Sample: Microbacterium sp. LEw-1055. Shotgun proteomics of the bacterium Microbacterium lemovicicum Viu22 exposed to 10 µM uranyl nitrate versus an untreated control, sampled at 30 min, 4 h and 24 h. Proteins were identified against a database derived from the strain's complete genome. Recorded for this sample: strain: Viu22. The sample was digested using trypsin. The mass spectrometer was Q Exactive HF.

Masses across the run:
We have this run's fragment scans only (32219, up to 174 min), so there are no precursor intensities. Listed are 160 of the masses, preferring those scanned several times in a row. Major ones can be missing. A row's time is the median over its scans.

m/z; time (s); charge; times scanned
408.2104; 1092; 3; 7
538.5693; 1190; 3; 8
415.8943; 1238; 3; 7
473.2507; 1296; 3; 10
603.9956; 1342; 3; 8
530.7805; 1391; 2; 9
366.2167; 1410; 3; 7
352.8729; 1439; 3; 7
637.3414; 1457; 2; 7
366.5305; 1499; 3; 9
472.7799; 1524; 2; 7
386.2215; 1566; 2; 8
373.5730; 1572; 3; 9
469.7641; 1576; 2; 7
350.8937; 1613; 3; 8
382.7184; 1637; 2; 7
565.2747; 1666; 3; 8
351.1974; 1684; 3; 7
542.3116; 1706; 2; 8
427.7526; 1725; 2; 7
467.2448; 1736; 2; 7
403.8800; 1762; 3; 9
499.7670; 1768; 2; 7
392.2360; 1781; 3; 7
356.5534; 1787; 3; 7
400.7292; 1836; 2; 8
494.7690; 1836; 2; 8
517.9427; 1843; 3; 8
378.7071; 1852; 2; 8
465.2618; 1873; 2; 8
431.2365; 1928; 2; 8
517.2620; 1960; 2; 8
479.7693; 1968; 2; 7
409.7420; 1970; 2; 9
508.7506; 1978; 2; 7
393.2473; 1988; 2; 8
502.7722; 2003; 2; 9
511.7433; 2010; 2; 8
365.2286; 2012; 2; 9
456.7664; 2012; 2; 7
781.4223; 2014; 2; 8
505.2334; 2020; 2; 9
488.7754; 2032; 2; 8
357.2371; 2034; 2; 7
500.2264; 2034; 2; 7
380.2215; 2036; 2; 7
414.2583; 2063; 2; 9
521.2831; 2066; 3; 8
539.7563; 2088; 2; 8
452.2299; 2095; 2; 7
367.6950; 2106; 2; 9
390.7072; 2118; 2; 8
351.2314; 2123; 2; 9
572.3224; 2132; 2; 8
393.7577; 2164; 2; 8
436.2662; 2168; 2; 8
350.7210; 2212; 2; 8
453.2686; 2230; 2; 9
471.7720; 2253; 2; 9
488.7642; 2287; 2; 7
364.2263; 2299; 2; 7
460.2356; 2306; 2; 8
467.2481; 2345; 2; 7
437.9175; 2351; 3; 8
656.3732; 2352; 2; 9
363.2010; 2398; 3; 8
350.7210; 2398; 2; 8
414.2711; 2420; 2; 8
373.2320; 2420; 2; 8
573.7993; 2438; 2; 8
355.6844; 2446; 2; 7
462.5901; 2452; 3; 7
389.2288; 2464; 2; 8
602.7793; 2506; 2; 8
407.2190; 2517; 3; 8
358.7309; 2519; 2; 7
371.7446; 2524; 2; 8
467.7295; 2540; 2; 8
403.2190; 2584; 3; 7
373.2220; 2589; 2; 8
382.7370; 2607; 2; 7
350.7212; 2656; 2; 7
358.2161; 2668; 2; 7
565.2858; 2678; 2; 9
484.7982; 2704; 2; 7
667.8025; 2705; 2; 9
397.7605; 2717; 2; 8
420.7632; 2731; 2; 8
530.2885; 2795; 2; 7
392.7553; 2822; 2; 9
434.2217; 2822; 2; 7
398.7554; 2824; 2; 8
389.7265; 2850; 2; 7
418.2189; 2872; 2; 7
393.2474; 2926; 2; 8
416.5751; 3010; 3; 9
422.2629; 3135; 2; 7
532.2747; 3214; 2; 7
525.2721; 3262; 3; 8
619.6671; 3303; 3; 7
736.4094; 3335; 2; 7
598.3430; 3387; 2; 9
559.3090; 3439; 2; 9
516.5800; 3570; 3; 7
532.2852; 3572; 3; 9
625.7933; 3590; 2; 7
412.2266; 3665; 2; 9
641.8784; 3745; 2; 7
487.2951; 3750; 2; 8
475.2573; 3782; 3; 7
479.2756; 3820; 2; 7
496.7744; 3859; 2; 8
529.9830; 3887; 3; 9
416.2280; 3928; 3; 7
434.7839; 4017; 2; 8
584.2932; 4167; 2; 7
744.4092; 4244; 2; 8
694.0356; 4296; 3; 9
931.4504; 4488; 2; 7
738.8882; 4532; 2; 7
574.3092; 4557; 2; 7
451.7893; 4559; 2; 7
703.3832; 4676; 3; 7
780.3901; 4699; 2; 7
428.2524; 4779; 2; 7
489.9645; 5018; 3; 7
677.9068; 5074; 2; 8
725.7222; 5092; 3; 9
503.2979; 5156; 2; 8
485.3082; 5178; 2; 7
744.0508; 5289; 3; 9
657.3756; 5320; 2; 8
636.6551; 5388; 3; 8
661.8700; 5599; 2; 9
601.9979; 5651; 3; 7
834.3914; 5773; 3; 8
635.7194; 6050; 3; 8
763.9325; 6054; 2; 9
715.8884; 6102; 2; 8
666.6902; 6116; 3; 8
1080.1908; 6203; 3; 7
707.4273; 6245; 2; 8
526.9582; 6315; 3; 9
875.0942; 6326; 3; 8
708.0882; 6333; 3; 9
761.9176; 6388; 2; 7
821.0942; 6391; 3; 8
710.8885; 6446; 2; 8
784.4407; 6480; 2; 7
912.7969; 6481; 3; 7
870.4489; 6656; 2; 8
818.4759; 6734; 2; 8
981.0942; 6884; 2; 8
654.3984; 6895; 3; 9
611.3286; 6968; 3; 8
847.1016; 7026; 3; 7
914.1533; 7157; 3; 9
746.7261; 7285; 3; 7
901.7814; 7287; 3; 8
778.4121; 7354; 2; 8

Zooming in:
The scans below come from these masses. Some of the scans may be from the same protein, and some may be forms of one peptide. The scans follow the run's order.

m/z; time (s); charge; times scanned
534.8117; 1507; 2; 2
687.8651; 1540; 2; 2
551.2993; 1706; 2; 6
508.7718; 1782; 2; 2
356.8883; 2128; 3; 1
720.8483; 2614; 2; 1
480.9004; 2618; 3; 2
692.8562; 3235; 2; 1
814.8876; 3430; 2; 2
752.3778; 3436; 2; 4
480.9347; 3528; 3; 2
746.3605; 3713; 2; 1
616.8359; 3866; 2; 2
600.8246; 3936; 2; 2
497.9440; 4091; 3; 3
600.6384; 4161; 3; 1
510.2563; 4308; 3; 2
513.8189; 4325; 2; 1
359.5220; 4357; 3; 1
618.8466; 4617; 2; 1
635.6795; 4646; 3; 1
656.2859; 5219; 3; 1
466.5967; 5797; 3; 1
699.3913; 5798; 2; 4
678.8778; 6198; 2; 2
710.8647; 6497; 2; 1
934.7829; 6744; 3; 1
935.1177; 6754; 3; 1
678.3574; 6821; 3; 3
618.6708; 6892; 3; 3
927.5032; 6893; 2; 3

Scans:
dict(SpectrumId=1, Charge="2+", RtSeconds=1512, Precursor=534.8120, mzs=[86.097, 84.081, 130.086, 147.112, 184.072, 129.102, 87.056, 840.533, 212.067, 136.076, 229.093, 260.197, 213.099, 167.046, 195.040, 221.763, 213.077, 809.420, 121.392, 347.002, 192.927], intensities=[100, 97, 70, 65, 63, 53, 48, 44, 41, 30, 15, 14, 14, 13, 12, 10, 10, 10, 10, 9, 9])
Shortlist: {"NNPDRIVLK": "45%", "NNPDRLVLK": "45%"}
These differ only by I and L, which have the same mass.
From: Large ribosomal subunit protein bL33 (rpmG, A0A147F100, Microbacterium testaceum)
Peak identities for the first candidate: {"imm. K-NH3": 84.081, "imm. L/I": 86.097, "a1": 87.056, "y1-H2O": 129.102, "y1-NH3": 130.086, "y1": 147.112, "b2-NH3": 212.067, "b2": 229.093, "y2": 260.197, "b7": 809.420, "y7": 840.533}

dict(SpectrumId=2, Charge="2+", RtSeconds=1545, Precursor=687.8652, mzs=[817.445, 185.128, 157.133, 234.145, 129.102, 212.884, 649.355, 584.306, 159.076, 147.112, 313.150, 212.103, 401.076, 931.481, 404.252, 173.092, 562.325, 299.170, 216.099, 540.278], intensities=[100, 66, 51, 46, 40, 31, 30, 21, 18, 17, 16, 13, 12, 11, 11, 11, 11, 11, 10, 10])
Shortlist: {"IATGTNPASGTAVSK": "99%"}
Peak identities: {"y1-H2O": 129.102, "y1": 147.112, "a2": 157.133, "internal TG": 159.076, "internal AT": 173.092, "b2": 185.128, "internal NP": 212.103, "internal TN": 216.099, "y2": 234.145, "internal TNP": 313.150, "y4": 404.252, "b6-H2O": 540.278, "y6": 562.325, "y7": 649.355, "y9": 817.445, "y10": 931.481}

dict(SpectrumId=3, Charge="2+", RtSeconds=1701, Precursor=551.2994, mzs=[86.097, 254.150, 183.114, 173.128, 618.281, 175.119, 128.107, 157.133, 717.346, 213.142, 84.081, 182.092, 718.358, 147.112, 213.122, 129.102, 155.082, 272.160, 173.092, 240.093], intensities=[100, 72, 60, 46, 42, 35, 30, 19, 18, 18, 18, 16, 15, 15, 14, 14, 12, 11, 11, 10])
Shortlist: {"VTALVGDNGAGK": "90%"}
Peak identities: {"imm. K-NH3": 84.081, "imm. L/I": 86.097, "y1-H2O": 129.102, "y1": 147.112, "internal TA-H2O": 155.082, "internal TA": 173.092, "a2": 173.128, "b2-H2O": 183.114, "b3-H2O": 254.150, "b3": 272.160, "y7": 618.281, "y8": 717.346}

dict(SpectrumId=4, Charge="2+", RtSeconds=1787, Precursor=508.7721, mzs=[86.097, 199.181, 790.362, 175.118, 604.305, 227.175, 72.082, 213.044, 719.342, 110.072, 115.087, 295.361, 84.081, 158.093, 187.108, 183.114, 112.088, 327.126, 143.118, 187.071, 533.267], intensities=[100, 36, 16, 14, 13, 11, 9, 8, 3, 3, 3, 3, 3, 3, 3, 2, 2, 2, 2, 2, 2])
Shortlist: {"LIADASAAER": "99%"}
Peak identities: {"imm. L/I": 86.097, "imm. R-NH3": 112.088, "y1-NH3": 158.093, "y1": 175.118, "internal AD": 187.071, "a2": 199.181, "b2": 227.175, "y5": 533.267, "y6": 604.305, "y8": 790.362}

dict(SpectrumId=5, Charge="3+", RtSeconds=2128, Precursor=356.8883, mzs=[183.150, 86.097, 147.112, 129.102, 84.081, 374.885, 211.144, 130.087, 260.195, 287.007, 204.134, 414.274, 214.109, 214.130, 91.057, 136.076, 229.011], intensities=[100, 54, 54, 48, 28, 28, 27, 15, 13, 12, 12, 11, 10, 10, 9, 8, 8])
Shortlist: {"SRAAGLVPLGK": "90%"}
From: Glutamyl-tRNA(Gln) amidotransferase subunit A (gatA, A0A4Y3QPV1, Microbacterium testaceum)
Peak identities: {"imm. K-NH3": 84.081, "imm. L/I": 86.097, "y1-H2O": 129.102, "y1-NH3": 130.087, "y1": 147.112, "y2": 204.134, "y4": 414.274}

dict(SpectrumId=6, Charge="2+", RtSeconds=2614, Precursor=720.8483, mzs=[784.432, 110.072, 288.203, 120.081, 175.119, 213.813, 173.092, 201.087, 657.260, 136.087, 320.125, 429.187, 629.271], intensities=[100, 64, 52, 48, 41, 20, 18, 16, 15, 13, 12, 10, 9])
Shortlist: {"AEFGDHPNVGEIR": "90%"}
Peak identities: {"imm. H": 110.072, "imm. F": 120.081, "a2": 173.092, "y1": 175.119, "b2": 201.087, "y2": 288.203, "internal FGD": 320.125, "a6": 629.271, "b6": 657.260, "y7": 784.432}

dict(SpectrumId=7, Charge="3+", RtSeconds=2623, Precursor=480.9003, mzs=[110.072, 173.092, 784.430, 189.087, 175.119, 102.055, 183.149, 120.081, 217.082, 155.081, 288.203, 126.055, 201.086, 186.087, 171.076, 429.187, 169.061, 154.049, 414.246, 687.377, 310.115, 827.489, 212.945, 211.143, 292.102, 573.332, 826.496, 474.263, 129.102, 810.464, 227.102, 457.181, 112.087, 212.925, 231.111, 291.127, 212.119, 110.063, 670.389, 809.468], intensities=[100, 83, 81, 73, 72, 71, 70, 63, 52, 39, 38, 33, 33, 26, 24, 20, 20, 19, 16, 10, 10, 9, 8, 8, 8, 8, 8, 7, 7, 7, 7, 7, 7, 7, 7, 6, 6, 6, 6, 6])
The same neutral mass as scan 6, in a different charge state and at about the same time. The peaks in common include scan 6's b2, y1, y2 and y7.
Shortlist: {"AEFGDHPNVGEIR": "99%"}
Peak identities: {"imm. E": 102.055, "imm. H": 110.072, "imm. R-NH3": 112.087, "imm. F": 120.081, "a2": 173.092, "y1": 175.119, "b2": 201.086, "y2": 288.203, "internal GDH": 310.115, "internal FGDH": 457.181, "y4": 474.263, "y5": 573.332, "y6": 687.377, "y7": 784.430}

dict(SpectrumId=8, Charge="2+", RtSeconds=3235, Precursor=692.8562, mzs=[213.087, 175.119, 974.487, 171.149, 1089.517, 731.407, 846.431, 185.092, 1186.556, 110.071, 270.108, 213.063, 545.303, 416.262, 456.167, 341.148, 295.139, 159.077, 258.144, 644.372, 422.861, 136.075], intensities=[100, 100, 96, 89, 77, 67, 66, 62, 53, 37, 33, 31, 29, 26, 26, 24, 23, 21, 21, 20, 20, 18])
Shortlist: {"VVPDGADSVEAAVR": "99%"}
Peak identities: {"a2": 171.149, "y1": 175.119, "internal PD-CO": 185.092, "internal PD": 213.087, "internal PDG": 270.108, "internal PDGA": 341.148, "y4": 416.262, "y5": 545.303, "y6": 644.372, "y7": 731.407, "y8": 846.431, "y10": 974.487, "y11": 1089.517}

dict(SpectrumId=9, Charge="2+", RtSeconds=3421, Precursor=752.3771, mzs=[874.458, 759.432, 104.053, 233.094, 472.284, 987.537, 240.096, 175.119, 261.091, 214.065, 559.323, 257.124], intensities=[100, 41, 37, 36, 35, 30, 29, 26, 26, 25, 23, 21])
Shortlist: {"MEQQIDSLSPVTR": "99%"}
Peak identities: {"imm. M": 104.053, "y1": 175.119, "a2": 233.094, "internal QQ": 257.124, "b2": 261.091, "y4": 472.284, "y5": 559.323, "y7": 759.432, "y8": 874.458, "y9": 987.537}

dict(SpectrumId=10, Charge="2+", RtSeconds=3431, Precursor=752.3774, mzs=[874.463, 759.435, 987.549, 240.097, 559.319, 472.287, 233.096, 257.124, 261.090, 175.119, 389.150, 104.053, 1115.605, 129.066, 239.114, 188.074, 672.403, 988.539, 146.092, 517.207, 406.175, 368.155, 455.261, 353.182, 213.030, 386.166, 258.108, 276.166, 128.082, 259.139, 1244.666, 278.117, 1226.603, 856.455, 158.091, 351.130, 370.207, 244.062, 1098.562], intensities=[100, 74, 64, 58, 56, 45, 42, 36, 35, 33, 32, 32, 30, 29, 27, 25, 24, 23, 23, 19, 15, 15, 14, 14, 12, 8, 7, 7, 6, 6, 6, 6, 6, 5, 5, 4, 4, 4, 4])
Same precursor as scan 9 and at about the same time. Recurring here: that scan's b2, y1, y4, y5, y7, y8 and y9.
Shortlist: {"MEQQIDSLSPVTR": "99%"}
Peak identities: {"imm. M": 104.053, "y1-NH3": 158.091, "y1": 175.119, "a2": 233.096, "internal EQ-H2O": 240.097, "internal QQ": 257.124, "internal EQ": 258.108, "y2-NH3": 259.139, "b2": 261.090, "y2": 276.166, "internal EQQ-H2O": 368.155, "internal QQI": 370.207, "internal EQQ": 386.166, "b3": 389.150, "y4-NH3": 455.261, "y4": 472.287, "b4": 517.207, "y5": 559.319, "y6": 672.403, "y7": 759.435, "y8-H2O": 856.455, "y8": 874.463, "y9": 987.549, "y10": 1115.605}

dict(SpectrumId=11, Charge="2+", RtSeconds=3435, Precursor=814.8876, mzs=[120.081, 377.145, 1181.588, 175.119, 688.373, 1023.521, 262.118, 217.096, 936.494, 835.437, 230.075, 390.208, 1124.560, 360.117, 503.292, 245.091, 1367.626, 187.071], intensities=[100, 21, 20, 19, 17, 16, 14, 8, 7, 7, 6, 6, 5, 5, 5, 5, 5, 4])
Shortlist: {"FNDAGTSTFGQISQR": "99%"}
Peak identities: {"imm. F": 120.081, "y1": 175.119, "internal DA": 187.071, "internal ND": 230.075, "b2-NH3": 245.091, "b2": 262.118, "b3-NH3": 360.117, "b3": 377.145, "y3": 390.208, "y4": 503.292, "y6": 688.373, "y7": 835.437, "y8": 936.494, "y9": 1023.521, "y10": 1124.560, "y11": 1181.588}

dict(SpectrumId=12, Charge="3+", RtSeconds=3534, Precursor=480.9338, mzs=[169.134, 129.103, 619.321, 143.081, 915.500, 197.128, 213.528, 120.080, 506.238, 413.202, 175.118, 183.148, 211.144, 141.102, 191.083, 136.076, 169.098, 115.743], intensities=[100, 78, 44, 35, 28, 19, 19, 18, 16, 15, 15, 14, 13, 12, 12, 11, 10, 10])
Shortlist: {"LPVTDPAKLEAMR": "90%"}
Peak identities: {"y1": 175.118, "a2": 183.148, "b2": 211.144, "internal PVTD": 413.202, "y4": 506.238, "y5": 619.321, "y8": 915.500}

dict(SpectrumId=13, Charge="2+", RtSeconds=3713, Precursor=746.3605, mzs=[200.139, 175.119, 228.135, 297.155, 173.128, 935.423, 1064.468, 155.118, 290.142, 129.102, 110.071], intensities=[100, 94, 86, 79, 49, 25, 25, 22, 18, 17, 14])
Shortlist: {"NLSIEEQASMVDR": "90%"}
Peak identities: {"y1": 175.119, "a2": 200.139, "b2": 228.135, "y2": 290.142, "b3-H2O": 297.155, "y8": 935.423, "y9": 1064.468}

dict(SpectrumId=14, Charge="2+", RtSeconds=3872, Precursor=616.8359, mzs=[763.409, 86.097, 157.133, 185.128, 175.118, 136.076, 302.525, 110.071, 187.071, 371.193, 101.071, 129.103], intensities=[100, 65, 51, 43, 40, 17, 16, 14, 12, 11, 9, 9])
Shortlist: {"ALEGVPTTAFAR": "85%"}
Peak identities: {"imm. L/I": 86.097, "a2": 157.133, "y1": 175.118, "b2": 185.128, "internal EG": 187.071, "b4": 371.193, "y7": 763.409}

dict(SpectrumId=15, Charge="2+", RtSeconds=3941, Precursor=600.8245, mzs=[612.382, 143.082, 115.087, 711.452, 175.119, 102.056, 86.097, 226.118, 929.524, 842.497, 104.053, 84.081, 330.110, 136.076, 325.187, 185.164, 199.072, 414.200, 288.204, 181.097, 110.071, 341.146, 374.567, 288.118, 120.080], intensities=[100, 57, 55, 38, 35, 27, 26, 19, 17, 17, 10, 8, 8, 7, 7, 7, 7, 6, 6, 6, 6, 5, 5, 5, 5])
Shortlist: {"AAESMVPQVLR": "99%"}
Peak identities: {"imm. L/I": 86.097, "imm. E": 102.056, "imm. M": 104.053, "a2": 115.087, "b2": 143.082, "y1": 175.119, "internal PQ": 226.118, "internal AES": 288.118, "y2": 288.204, "internal VPQ": 325.187, "b4-H2O": 341.146, "y5": 612.382, "y6": 711.452, "y7": 842.497, "y8": 929.524}

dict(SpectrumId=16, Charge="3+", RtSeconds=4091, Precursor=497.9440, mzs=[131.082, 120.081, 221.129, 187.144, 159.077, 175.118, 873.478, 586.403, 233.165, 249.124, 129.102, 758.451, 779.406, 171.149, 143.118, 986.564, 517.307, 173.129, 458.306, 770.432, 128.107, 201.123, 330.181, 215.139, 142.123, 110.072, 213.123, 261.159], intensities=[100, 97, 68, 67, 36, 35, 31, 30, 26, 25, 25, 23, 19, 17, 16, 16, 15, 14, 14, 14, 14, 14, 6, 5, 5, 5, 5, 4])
Shortlist: {"SAVTFIDGDKGILR": "99%"}
Peak identities: {"imm. F": 120.081, "a2": 131.082, "b2": 159.077, "internal VT-CO": 173.129, "y1": 175.118, "internal VT": 201.123, "internal TF-CO": 221.129, "internal FI-CO": 233.165, "internal TF": 249.124, "internal FI": 261.159, "y4": 458.306, "y5": 586.403, "y7": 758.451, "y8": 873.478, "y9": 986.564}

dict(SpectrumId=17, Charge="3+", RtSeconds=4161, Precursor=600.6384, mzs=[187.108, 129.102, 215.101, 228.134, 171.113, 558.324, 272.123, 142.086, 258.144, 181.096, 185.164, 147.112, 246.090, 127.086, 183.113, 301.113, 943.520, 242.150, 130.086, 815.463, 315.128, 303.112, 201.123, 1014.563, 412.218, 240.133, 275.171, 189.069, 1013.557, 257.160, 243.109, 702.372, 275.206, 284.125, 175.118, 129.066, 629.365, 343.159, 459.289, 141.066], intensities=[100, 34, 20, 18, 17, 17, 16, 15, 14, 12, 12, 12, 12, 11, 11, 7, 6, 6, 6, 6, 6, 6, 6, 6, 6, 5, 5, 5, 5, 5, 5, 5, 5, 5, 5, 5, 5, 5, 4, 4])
Shortlist: {"MGGADLAGNPTLQDAIQK": "90%"}
Peak identities: {"y1-H2O": 129.102, "y1-NH3": 130.086, "y1": 147.112, "b2": 189.069, "b3": 246.090, "y2-H2O": 257.160, "y2-NH3": 258.144, "y2": 275.171, "y4": 459.289, "y6": 702.372, "y7": 815.463, "y9": 1013.557, "y9 13C": 1014.563}
Likely interfering peptide: DVGAVIC[+57.0215]AAGSGLAPADKK/3 at m/z 600.65, with b2 215.101, b3 272.123, y2 275.206, b4 343.159, y5 558.324, y10 943.520

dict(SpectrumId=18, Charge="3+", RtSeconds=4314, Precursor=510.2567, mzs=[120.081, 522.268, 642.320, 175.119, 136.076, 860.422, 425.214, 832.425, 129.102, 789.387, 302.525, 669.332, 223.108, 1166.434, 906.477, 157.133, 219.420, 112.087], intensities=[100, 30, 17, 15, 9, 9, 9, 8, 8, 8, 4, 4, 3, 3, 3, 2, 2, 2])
Shortlist: {"ALRADDFAFPSYR": "99%"}
Peak identities: {"imm. R-NH3": 112.087, "imm. F": 120.081, "imm. Y": 136.076, "a2": 157.133, "y1": 175.119, "y3": 425.214, "y4": 522.268, "b6": 642.320, "y5": 669.332, "b7": 789.387, "a8": 832.425, "b8": 860.422}

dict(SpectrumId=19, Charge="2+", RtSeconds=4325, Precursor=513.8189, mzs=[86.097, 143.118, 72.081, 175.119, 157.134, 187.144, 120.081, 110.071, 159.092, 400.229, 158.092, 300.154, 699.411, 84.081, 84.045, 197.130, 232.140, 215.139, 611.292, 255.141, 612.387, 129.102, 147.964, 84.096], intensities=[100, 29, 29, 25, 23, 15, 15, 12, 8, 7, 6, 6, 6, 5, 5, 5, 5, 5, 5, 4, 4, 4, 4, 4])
Shortlist: {"LTLSVLGPAR": "99%"}
Peak identities: {"imm. V": 72.081, "imm. L/I": 86.097, "y1-NH3": 158.092, "y1": 175.119, "a2": 187.144, "b2-H2O": 197.130, "b2": 215.139, "y4": 400.229, "y6": 612.387, "y7": 699.411}

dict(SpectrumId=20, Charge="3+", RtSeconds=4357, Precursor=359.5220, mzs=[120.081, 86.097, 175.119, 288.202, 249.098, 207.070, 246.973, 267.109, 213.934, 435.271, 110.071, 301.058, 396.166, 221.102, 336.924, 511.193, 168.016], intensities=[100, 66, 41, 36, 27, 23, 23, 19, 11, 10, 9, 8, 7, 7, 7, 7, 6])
Shortlist: {"EHFDLFLR": "99%"}
From: Alkane 1-monooxygenase (NS220_16075, A0A147ETA5, Microbacterium testaceum)
Peak identities: {"imm. L/I": 86.097, "imm. H": 110.071, "imm. F": 120.081, "y1": 175.119, "b2-H2O": 249.098, "b2": 267.109, "y2": 288.202, "b3-H2O": 396.166, "y3": 435.271, "b4-H2O": 511.193}

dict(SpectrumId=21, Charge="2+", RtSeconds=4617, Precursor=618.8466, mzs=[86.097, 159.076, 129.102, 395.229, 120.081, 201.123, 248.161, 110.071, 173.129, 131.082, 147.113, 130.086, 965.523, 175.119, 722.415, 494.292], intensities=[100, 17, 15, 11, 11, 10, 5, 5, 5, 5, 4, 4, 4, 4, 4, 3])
Shortlist: {"TGLSGVEVVFTK": "99%"}
Peak identities: {"imm. L/I": 86.097, "imm. F": 120.081, "y1-H2O": 129.102, "y1-NH3": 130.086, "a2": 131.082, "y1": 147.113, "b2": 159.076, "internal LS-CO": 173.129, "internal LS": 201.123, "y2": 248.161, "y3": 395.229, "y4": 494.292, "y6": 722.415, "y9": 965.523}

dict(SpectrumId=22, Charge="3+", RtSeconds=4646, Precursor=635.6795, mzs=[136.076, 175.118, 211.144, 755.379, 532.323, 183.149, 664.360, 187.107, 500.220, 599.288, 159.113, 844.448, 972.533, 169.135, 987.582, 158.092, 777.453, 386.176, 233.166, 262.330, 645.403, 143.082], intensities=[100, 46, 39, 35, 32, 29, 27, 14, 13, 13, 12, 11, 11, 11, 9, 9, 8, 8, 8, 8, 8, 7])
Shortlist: {"RNDNVVGYPILPVYASK": "90%"}
Peak identities: {"imm. Y": 136.076, "internal PI-CO": 183.149, "internal PI": 211.144, "b3": 386.176, "b4": 500.220, "b5": 599.288, "y6": 664.360, "b7": 755.379, "y7": 777.453, "y9": 987.582}

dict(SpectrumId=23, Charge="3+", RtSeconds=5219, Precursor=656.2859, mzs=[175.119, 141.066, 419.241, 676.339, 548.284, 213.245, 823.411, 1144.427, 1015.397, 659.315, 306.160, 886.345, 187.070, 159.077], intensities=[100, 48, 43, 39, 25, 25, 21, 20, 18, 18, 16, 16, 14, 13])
Shortlist: {"ADDDRSPEEEFQELMR": "99%"}
Peak identities: {"a2": 159.077, "y1": 175.119, "b2": 187.070, "y2": 306.160, "y3": 419.241, "y4": 548.284, "y5-NH3": 659.315, "y5": 676.339, "y6": 823.411, "b8": 886.345, "b9": 1015.397, "b10": 1144.427}

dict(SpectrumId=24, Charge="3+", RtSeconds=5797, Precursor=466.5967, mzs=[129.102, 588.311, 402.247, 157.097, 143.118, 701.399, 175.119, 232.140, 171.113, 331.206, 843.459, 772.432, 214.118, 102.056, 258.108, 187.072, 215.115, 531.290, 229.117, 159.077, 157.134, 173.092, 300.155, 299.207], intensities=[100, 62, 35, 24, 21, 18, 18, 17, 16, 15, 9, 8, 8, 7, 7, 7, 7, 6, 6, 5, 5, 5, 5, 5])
Shortlist: {"GVGLVEAALGEAVGR": "99%"}
Peak identities: {"imm. E": 102.056, "a2": 129.102, "internal GL-CO": 143.118, "b2": 157.097, "internal GE-CO": 159.077, "internal GL": 171.113, "y1": 175.119, "internal GE": 187.072, "b3": 214.118, "y2-NH3": 215.115, "internal VE": 229.117, "y2": 232.140, "internal GEA": 258.108, "internal VEA": 300.155, "y3": 331.206, "y4": 402.247, "y5": 531.290, "y6": 588.311, "y7": 701.399, "y8": 772.432, "y9": 843.459}

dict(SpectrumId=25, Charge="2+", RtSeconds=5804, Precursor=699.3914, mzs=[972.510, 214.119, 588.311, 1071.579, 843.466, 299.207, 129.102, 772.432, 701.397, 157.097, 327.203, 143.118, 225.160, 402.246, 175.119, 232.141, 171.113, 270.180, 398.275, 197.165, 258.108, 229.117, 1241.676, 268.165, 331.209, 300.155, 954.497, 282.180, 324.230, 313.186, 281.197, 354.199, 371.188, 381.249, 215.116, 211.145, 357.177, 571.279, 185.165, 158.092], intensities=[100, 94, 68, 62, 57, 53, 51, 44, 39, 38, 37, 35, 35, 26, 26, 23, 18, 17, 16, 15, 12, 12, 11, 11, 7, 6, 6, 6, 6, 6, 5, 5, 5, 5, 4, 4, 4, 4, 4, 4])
Same neutral mass as scan 24, in a different charge state and at about the same time. Shared peaks include scan 24's y1, y2, y3, y4, y6, y7, y8 and y9.
Shortlist: {"GVGLVEAALGEAVGR": "99%"}
Peak identities: {"a2": 129.102, "internal GL-CO": 143.118, "b2": 157.097, "y1-NH3": 158.092, "internal GL": 171.113, "y1": 175.119, "b3": 214.119, "y2-NH3": 215.116, "internal VE": 229.117, "y2": 232.141, "internal GEA": 258.108, "internal VGL": 270.180, "a4": 299.207, "internal VEA": 300.155, "internal AALG": 313.186, "b4": 327.203, "y3": 331.209, "internal GEAV": 357.177, "y4": 402.246, "y6-NH3": 571.279, "y6": 588.311, "y7": 701.397, "y8": 772.432, "y9": 843.466, "y10-H2O": 954.497, "y10": 972.510, "y11": 1071.579, "y13": 1241.676}

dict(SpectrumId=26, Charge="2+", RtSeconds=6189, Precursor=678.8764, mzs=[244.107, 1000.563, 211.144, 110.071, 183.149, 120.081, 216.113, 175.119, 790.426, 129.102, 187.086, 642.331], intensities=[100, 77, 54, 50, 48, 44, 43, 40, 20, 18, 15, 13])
Shortlist: {"GWIPLIAGAAMTR": "90%"}
Peak identities: {"y1": 175.119, "internal IP-CO": 183.149, "internal IP": 211.144, "a2": 216.113, "b2": 244.107, "y8": 790.426, "y10": 1000.563}

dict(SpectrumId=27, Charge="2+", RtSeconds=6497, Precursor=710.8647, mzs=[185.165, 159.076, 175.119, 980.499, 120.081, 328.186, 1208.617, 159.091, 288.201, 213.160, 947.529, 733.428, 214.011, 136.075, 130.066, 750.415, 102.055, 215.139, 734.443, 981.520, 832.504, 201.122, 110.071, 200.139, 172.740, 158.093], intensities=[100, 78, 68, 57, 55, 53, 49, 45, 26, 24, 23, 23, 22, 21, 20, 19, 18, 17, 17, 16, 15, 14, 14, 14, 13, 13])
Shortlist: {"TGEWDVGQLFLR": "99%"}
Peak identities: {"imm. E": 102.055, "imm. F": 120.081, "y1-NH3": 158.093, "b2": 159.076, "imm. W": 159.091, "y1": 175.119, "y2": 288.201, "y6": 733.428, "y7": 832.504, "y8": 947.529}
Likely interfering peptide: LVDLTEYVAERL/2 at m/z 710.89, with b2 213.160, b3 328.186, y6 750.415, y8 980.499, y10 1208.617

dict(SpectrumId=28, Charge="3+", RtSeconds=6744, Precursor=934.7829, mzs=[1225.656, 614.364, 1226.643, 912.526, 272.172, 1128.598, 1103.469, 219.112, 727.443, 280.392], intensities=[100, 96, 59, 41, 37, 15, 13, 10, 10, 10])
Shortlist: {"YTADTGFFAEFAGGAAPSEGQLPASLAR": "60%"}
Peak identities: {"internal FA": 219.112, "y6": 614.364, "y7": 727.443, "y9": 912.526, "b10": 1103.469, "y11": 1128.598, "y12": 1225.656}

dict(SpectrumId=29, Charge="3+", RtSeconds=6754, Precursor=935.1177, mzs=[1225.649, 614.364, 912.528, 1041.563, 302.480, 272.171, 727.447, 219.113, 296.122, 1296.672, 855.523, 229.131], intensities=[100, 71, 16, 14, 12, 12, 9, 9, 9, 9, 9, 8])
Shortlist: {"YTADTGFFAEFAGGAAPSEGQLPASLAR via the M+1 peak": "60%"}
Peak identities: {"internal FA": 219.113, "y2-NH3": 229.131, "y6": 614.364, "y7": 727.447, "y9": 912.528, "y10": 1041.563, "y12": 1225.649, "y13": 1296.672}

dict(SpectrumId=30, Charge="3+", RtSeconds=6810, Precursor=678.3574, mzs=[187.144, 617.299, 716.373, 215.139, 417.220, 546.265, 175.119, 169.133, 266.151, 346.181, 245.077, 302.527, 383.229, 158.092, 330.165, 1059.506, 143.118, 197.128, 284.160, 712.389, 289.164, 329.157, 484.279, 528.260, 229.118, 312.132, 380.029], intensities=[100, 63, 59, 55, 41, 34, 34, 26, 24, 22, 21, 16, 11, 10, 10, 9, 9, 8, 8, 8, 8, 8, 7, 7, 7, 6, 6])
Shortlist: {"TLYPVSVTIDEVVAEAGNR": "99%"}
Peak identities: {"y1-NH3": 158.092, "y1": 175.119, "a2": 187.144, "b2-H2O": 197.128, "b2": 215.139, "internal ID": 229.118, "internal DE": 245.077, "internal PVS-H2O": 266.151, "internal PVS": 284.160, "y2": 289.164, "y3-NH3": 329.157, "internal TID": 330.165, "y3": 346.181, "internal PVSV": 383.229, "y4": 417.220, "internal PVSVT": 484.279, "y5": 546.265, "y6": 617.299, "y7": 716.373, "y10": 1059.506}

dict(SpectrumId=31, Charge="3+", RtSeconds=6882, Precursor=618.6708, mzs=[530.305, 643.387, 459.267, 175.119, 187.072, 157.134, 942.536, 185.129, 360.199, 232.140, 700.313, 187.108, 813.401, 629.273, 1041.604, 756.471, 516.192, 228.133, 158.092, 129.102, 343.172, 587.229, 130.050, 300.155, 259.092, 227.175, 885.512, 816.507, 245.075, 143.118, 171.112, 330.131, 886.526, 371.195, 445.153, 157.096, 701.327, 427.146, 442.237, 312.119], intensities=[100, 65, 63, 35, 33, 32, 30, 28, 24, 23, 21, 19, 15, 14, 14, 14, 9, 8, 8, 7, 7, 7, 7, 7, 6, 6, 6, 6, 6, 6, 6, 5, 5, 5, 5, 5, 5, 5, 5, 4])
Shortlist: {"LAADEEAIVGELLAVQGR": "99%"}
Peak identities: {"internal VG-CO": 129.102, "internal AV-CO": 143.118, "internal VG": 157.096, "a2": 157.134, "y1-NH3": 158.092, "internal AV": 171.112, "y1": 175.119, "b2": 185.129, "internal AD": 187.072, "internal LL": 227.175, "internal VQ": 228.133, "y2": 232.140, "internal DE": 245.075, "internal EE": 259.092, "internal GEL": 300.155, "internal EEA-H2O": 312.119, "internal EEA": 330.131, "y3-NH3": 343.172, "y3": 360.199, "b4": 371.195, "y4-NH3": 442.237, "internal ADEE": 445.153, "y4": 459.267, "y5": 530.305, "b6": 629.273, "y6": 643.387, "b7": 700.313, "y7": 756.471, "b8": 813.401, "y8": 885.512, "y9": 942.536, "y10": 1041.604}

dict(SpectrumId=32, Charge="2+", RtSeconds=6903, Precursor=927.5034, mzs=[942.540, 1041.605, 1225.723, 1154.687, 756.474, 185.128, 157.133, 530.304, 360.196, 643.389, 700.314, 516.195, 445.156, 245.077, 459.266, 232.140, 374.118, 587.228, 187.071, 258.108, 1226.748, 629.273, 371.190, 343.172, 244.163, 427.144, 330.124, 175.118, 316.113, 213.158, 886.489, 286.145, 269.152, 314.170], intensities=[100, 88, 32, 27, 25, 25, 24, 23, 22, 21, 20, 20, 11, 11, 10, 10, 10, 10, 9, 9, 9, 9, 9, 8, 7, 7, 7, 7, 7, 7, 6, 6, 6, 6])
The same neutral mass as scan 31, in a different charge state and at about the same time. The peaks in common include scan 31's y2, y3, y4, y5, y6, y7, y9 and y10.
Shortlist: {"LAADEEAIVGELLAVQGR": "99%"}
Peak identities: {"a2": 157.133, "y1": 175.118, "b2": 185.128, "internal AD": 187.071, "internal IV": 213.158, "y2": 232.140, "internal DE": 245.077, "internal AAD": 258.108, "internal EAI": 314.170, "internal ADE": 316.113, "y3-NH3": 343.172, "y3": 360.196, "b4": 371.190, "internal DEE": 374.118, "internal ADEE": 445.156, "y4": 459.266, "y5": 530.304, "b6": 629.273, "y6": 643.389, "b7": 700.314, "y7": 756.474, "y9": 942.540, "y10": 1041.605, "y11": 1154.687, "y12": 1225.723}

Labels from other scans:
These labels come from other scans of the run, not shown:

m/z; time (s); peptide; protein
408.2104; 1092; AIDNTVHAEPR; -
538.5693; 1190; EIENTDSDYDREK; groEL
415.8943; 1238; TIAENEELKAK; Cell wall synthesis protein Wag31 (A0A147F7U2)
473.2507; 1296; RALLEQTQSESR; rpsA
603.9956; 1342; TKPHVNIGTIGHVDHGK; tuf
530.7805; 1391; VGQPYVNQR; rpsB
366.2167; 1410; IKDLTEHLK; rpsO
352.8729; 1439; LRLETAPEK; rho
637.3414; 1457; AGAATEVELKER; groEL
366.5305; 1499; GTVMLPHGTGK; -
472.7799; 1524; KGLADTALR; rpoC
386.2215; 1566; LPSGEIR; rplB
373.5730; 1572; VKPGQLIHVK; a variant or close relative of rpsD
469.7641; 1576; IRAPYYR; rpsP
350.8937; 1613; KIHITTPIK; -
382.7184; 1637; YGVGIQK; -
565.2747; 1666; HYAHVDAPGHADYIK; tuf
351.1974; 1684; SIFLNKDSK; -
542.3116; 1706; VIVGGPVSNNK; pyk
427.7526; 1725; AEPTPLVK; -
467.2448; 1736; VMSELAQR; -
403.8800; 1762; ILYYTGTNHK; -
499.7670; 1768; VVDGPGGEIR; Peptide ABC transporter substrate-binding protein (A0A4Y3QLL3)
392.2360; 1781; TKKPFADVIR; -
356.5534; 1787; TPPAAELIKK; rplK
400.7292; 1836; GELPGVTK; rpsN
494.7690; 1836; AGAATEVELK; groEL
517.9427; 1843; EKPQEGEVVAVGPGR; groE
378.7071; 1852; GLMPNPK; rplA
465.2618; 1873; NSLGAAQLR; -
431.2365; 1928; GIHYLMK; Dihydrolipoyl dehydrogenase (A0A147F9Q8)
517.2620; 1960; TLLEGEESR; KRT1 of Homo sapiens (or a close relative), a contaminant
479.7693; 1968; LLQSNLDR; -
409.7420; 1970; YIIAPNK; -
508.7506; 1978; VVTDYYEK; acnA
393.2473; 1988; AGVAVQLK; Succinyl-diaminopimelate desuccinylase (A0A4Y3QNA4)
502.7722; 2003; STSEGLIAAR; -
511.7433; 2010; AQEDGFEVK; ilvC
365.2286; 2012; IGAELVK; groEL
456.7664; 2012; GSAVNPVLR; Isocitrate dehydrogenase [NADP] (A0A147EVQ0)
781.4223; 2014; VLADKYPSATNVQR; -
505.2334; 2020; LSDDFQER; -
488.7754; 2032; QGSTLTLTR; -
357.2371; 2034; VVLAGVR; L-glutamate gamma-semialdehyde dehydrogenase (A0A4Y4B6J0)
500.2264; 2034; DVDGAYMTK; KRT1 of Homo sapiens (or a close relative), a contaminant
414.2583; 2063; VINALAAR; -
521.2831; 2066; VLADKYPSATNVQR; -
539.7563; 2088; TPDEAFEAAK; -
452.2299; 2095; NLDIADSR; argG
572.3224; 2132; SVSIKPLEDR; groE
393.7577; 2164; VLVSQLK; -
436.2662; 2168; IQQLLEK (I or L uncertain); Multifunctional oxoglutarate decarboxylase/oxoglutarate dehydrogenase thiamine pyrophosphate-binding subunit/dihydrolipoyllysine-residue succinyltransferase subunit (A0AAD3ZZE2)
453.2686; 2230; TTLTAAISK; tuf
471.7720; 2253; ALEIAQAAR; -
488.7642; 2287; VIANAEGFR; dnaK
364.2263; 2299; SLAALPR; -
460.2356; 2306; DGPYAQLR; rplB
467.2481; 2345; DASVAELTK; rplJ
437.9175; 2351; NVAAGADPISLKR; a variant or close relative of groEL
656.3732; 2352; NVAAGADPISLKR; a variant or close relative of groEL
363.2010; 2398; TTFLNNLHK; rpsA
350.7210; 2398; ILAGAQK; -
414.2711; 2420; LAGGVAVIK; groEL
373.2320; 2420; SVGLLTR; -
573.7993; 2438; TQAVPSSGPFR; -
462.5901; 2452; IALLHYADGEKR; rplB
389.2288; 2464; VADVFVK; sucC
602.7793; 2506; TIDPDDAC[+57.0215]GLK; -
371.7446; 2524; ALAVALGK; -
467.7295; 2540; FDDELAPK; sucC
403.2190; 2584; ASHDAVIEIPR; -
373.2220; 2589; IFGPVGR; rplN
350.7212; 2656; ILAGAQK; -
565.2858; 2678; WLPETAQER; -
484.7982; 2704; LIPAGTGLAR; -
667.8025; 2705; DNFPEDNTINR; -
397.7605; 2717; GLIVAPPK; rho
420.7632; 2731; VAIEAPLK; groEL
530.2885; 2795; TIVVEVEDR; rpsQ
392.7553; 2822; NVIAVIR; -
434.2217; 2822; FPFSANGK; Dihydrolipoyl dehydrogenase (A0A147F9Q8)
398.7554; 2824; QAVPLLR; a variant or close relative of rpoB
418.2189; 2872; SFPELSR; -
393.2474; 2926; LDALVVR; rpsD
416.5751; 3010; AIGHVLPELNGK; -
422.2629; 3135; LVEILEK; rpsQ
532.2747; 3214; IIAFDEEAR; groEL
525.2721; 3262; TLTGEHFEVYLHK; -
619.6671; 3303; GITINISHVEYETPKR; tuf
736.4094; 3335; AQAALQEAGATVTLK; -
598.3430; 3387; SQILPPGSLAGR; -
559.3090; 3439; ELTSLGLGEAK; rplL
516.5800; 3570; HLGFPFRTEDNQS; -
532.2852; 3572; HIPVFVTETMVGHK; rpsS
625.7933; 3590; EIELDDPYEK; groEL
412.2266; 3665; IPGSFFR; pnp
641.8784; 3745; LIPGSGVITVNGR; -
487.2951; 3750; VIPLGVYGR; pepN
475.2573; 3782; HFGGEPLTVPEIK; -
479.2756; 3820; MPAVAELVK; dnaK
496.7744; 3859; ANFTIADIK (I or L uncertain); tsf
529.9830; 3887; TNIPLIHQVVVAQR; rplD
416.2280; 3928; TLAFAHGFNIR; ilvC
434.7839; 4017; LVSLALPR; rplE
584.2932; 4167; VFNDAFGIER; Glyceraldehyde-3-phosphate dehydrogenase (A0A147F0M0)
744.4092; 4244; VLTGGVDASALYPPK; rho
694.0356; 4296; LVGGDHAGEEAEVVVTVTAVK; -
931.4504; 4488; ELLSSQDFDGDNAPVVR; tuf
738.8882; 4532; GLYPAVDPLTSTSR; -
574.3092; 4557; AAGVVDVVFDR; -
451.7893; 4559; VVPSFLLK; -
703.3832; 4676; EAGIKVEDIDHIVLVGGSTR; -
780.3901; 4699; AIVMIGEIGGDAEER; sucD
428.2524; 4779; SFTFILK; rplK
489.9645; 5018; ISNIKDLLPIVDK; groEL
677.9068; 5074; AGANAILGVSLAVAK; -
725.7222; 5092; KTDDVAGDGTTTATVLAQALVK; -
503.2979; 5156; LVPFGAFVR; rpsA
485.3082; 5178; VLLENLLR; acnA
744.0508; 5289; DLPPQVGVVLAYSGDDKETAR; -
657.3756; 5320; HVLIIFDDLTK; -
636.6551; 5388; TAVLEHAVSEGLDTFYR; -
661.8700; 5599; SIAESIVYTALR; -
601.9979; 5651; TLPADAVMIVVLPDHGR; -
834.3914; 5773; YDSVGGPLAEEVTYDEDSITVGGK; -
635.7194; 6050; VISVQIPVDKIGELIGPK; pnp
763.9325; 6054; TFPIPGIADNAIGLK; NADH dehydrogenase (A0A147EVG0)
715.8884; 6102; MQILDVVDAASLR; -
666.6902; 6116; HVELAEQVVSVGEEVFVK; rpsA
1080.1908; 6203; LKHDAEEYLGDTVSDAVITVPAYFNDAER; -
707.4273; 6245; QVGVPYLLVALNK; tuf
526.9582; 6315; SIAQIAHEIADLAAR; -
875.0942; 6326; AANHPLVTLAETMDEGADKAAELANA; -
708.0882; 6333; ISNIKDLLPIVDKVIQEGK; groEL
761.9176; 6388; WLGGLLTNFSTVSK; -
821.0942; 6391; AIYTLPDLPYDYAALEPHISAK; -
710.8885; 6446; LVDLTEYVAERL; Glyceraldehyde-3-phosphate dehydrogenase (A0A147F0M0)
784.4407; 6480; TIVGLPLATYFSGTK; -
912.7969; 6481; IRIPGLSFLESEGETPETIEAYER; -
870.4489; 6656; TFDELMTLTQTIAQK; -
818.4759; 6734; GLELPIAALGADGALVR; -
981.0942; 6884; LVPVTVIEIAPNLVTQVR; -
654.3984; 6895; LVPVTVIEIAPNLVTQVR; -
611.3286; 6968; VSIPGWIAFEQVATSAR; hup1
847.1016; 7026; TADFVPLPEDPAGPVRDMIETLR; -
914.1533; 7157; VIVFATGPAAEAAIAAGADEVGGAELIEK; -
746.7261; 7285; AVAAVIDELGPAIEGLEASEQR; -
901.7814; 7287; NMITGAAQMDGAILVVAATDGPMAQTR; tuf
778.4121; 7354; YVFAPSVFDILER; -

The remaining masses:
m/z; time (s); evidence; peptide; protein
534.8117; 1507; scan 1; NNPDRIVLK (I or L uncertain); rpmG
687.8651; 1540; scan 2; IATGTNPASGTAVSK; -
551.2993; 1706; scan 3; VTALVGDNGAGK; -
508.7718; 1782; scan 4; LIADASAAER; -
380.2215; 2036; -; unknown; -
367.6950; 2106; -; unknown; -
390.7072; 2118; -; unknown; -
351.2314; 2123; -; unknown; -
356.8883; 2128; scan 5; SRAAGLVPLGK; gatA
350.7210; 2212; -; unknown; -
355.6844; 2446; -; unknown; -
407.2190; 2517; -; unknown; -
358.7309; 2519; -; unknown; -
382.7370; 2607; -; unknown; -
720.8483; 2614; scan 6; AEFGDHPNVGEIR; -
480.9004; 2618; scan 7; AEFGDHPNVGEIR; -
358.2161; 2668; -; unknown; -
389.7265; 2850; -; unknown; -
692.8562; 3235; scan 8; VVPDGADSVEAAVR; -
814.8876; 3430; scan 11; FNDAGTSTFGQISQR; -
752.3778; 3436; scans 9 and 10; MEQQIDSLSPVTR; -
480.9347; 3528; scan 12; LPVTDPAKLEAMR; -
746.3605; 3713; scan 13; NLSIEEQASMVDR; -
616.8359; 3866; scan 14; ALEGVPTTAFAR; -
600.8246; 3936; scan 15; AAESMVPQVLR; -
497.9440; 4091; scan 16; SAVTFIDGDKGILR; -
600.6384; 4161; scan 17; MGGADLAGNPTLQDAIQK; -
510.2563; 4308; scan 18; ALRADDFAFPSYR; -
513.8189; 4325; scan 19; LTLSVLGPAR; -
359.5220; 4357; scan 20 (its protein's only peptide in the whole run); EHFDLFLR; Alkane 1-monooxygenase (A0A147ETA5) (rests on one peptide)
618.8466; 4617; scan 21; TGLSGVEVVFTK; -
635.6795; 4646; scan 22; RNDNVVGYPILPVYASK; -
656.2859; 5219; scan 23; ADDDRSPEEEFQELMR; -
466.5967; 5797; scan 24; GVGLVEAALGEAVGR; -
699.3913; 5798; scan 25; GVGLVEAALGEAVGR; -
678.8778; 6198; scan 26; GWIPLIAGAAMTR; -
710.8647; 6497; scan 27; TGEWDVGQLFLR; -
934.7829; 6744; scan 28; YTADTGFFAEFAGGAAPSEGQLPASLAR (uncertain); -
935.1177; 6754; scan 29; YTADTGFFAEFAGGAAPSEGQLPASLAR via the M+1 peak (uncertain); -
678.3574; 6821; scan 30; TLYPVSVTIDEVVAEAGNR; -
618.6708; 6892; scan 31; LAADEEAIVGELLAVQGR; -
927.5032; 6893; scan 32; LAADEEAIVGELLAVQGR; -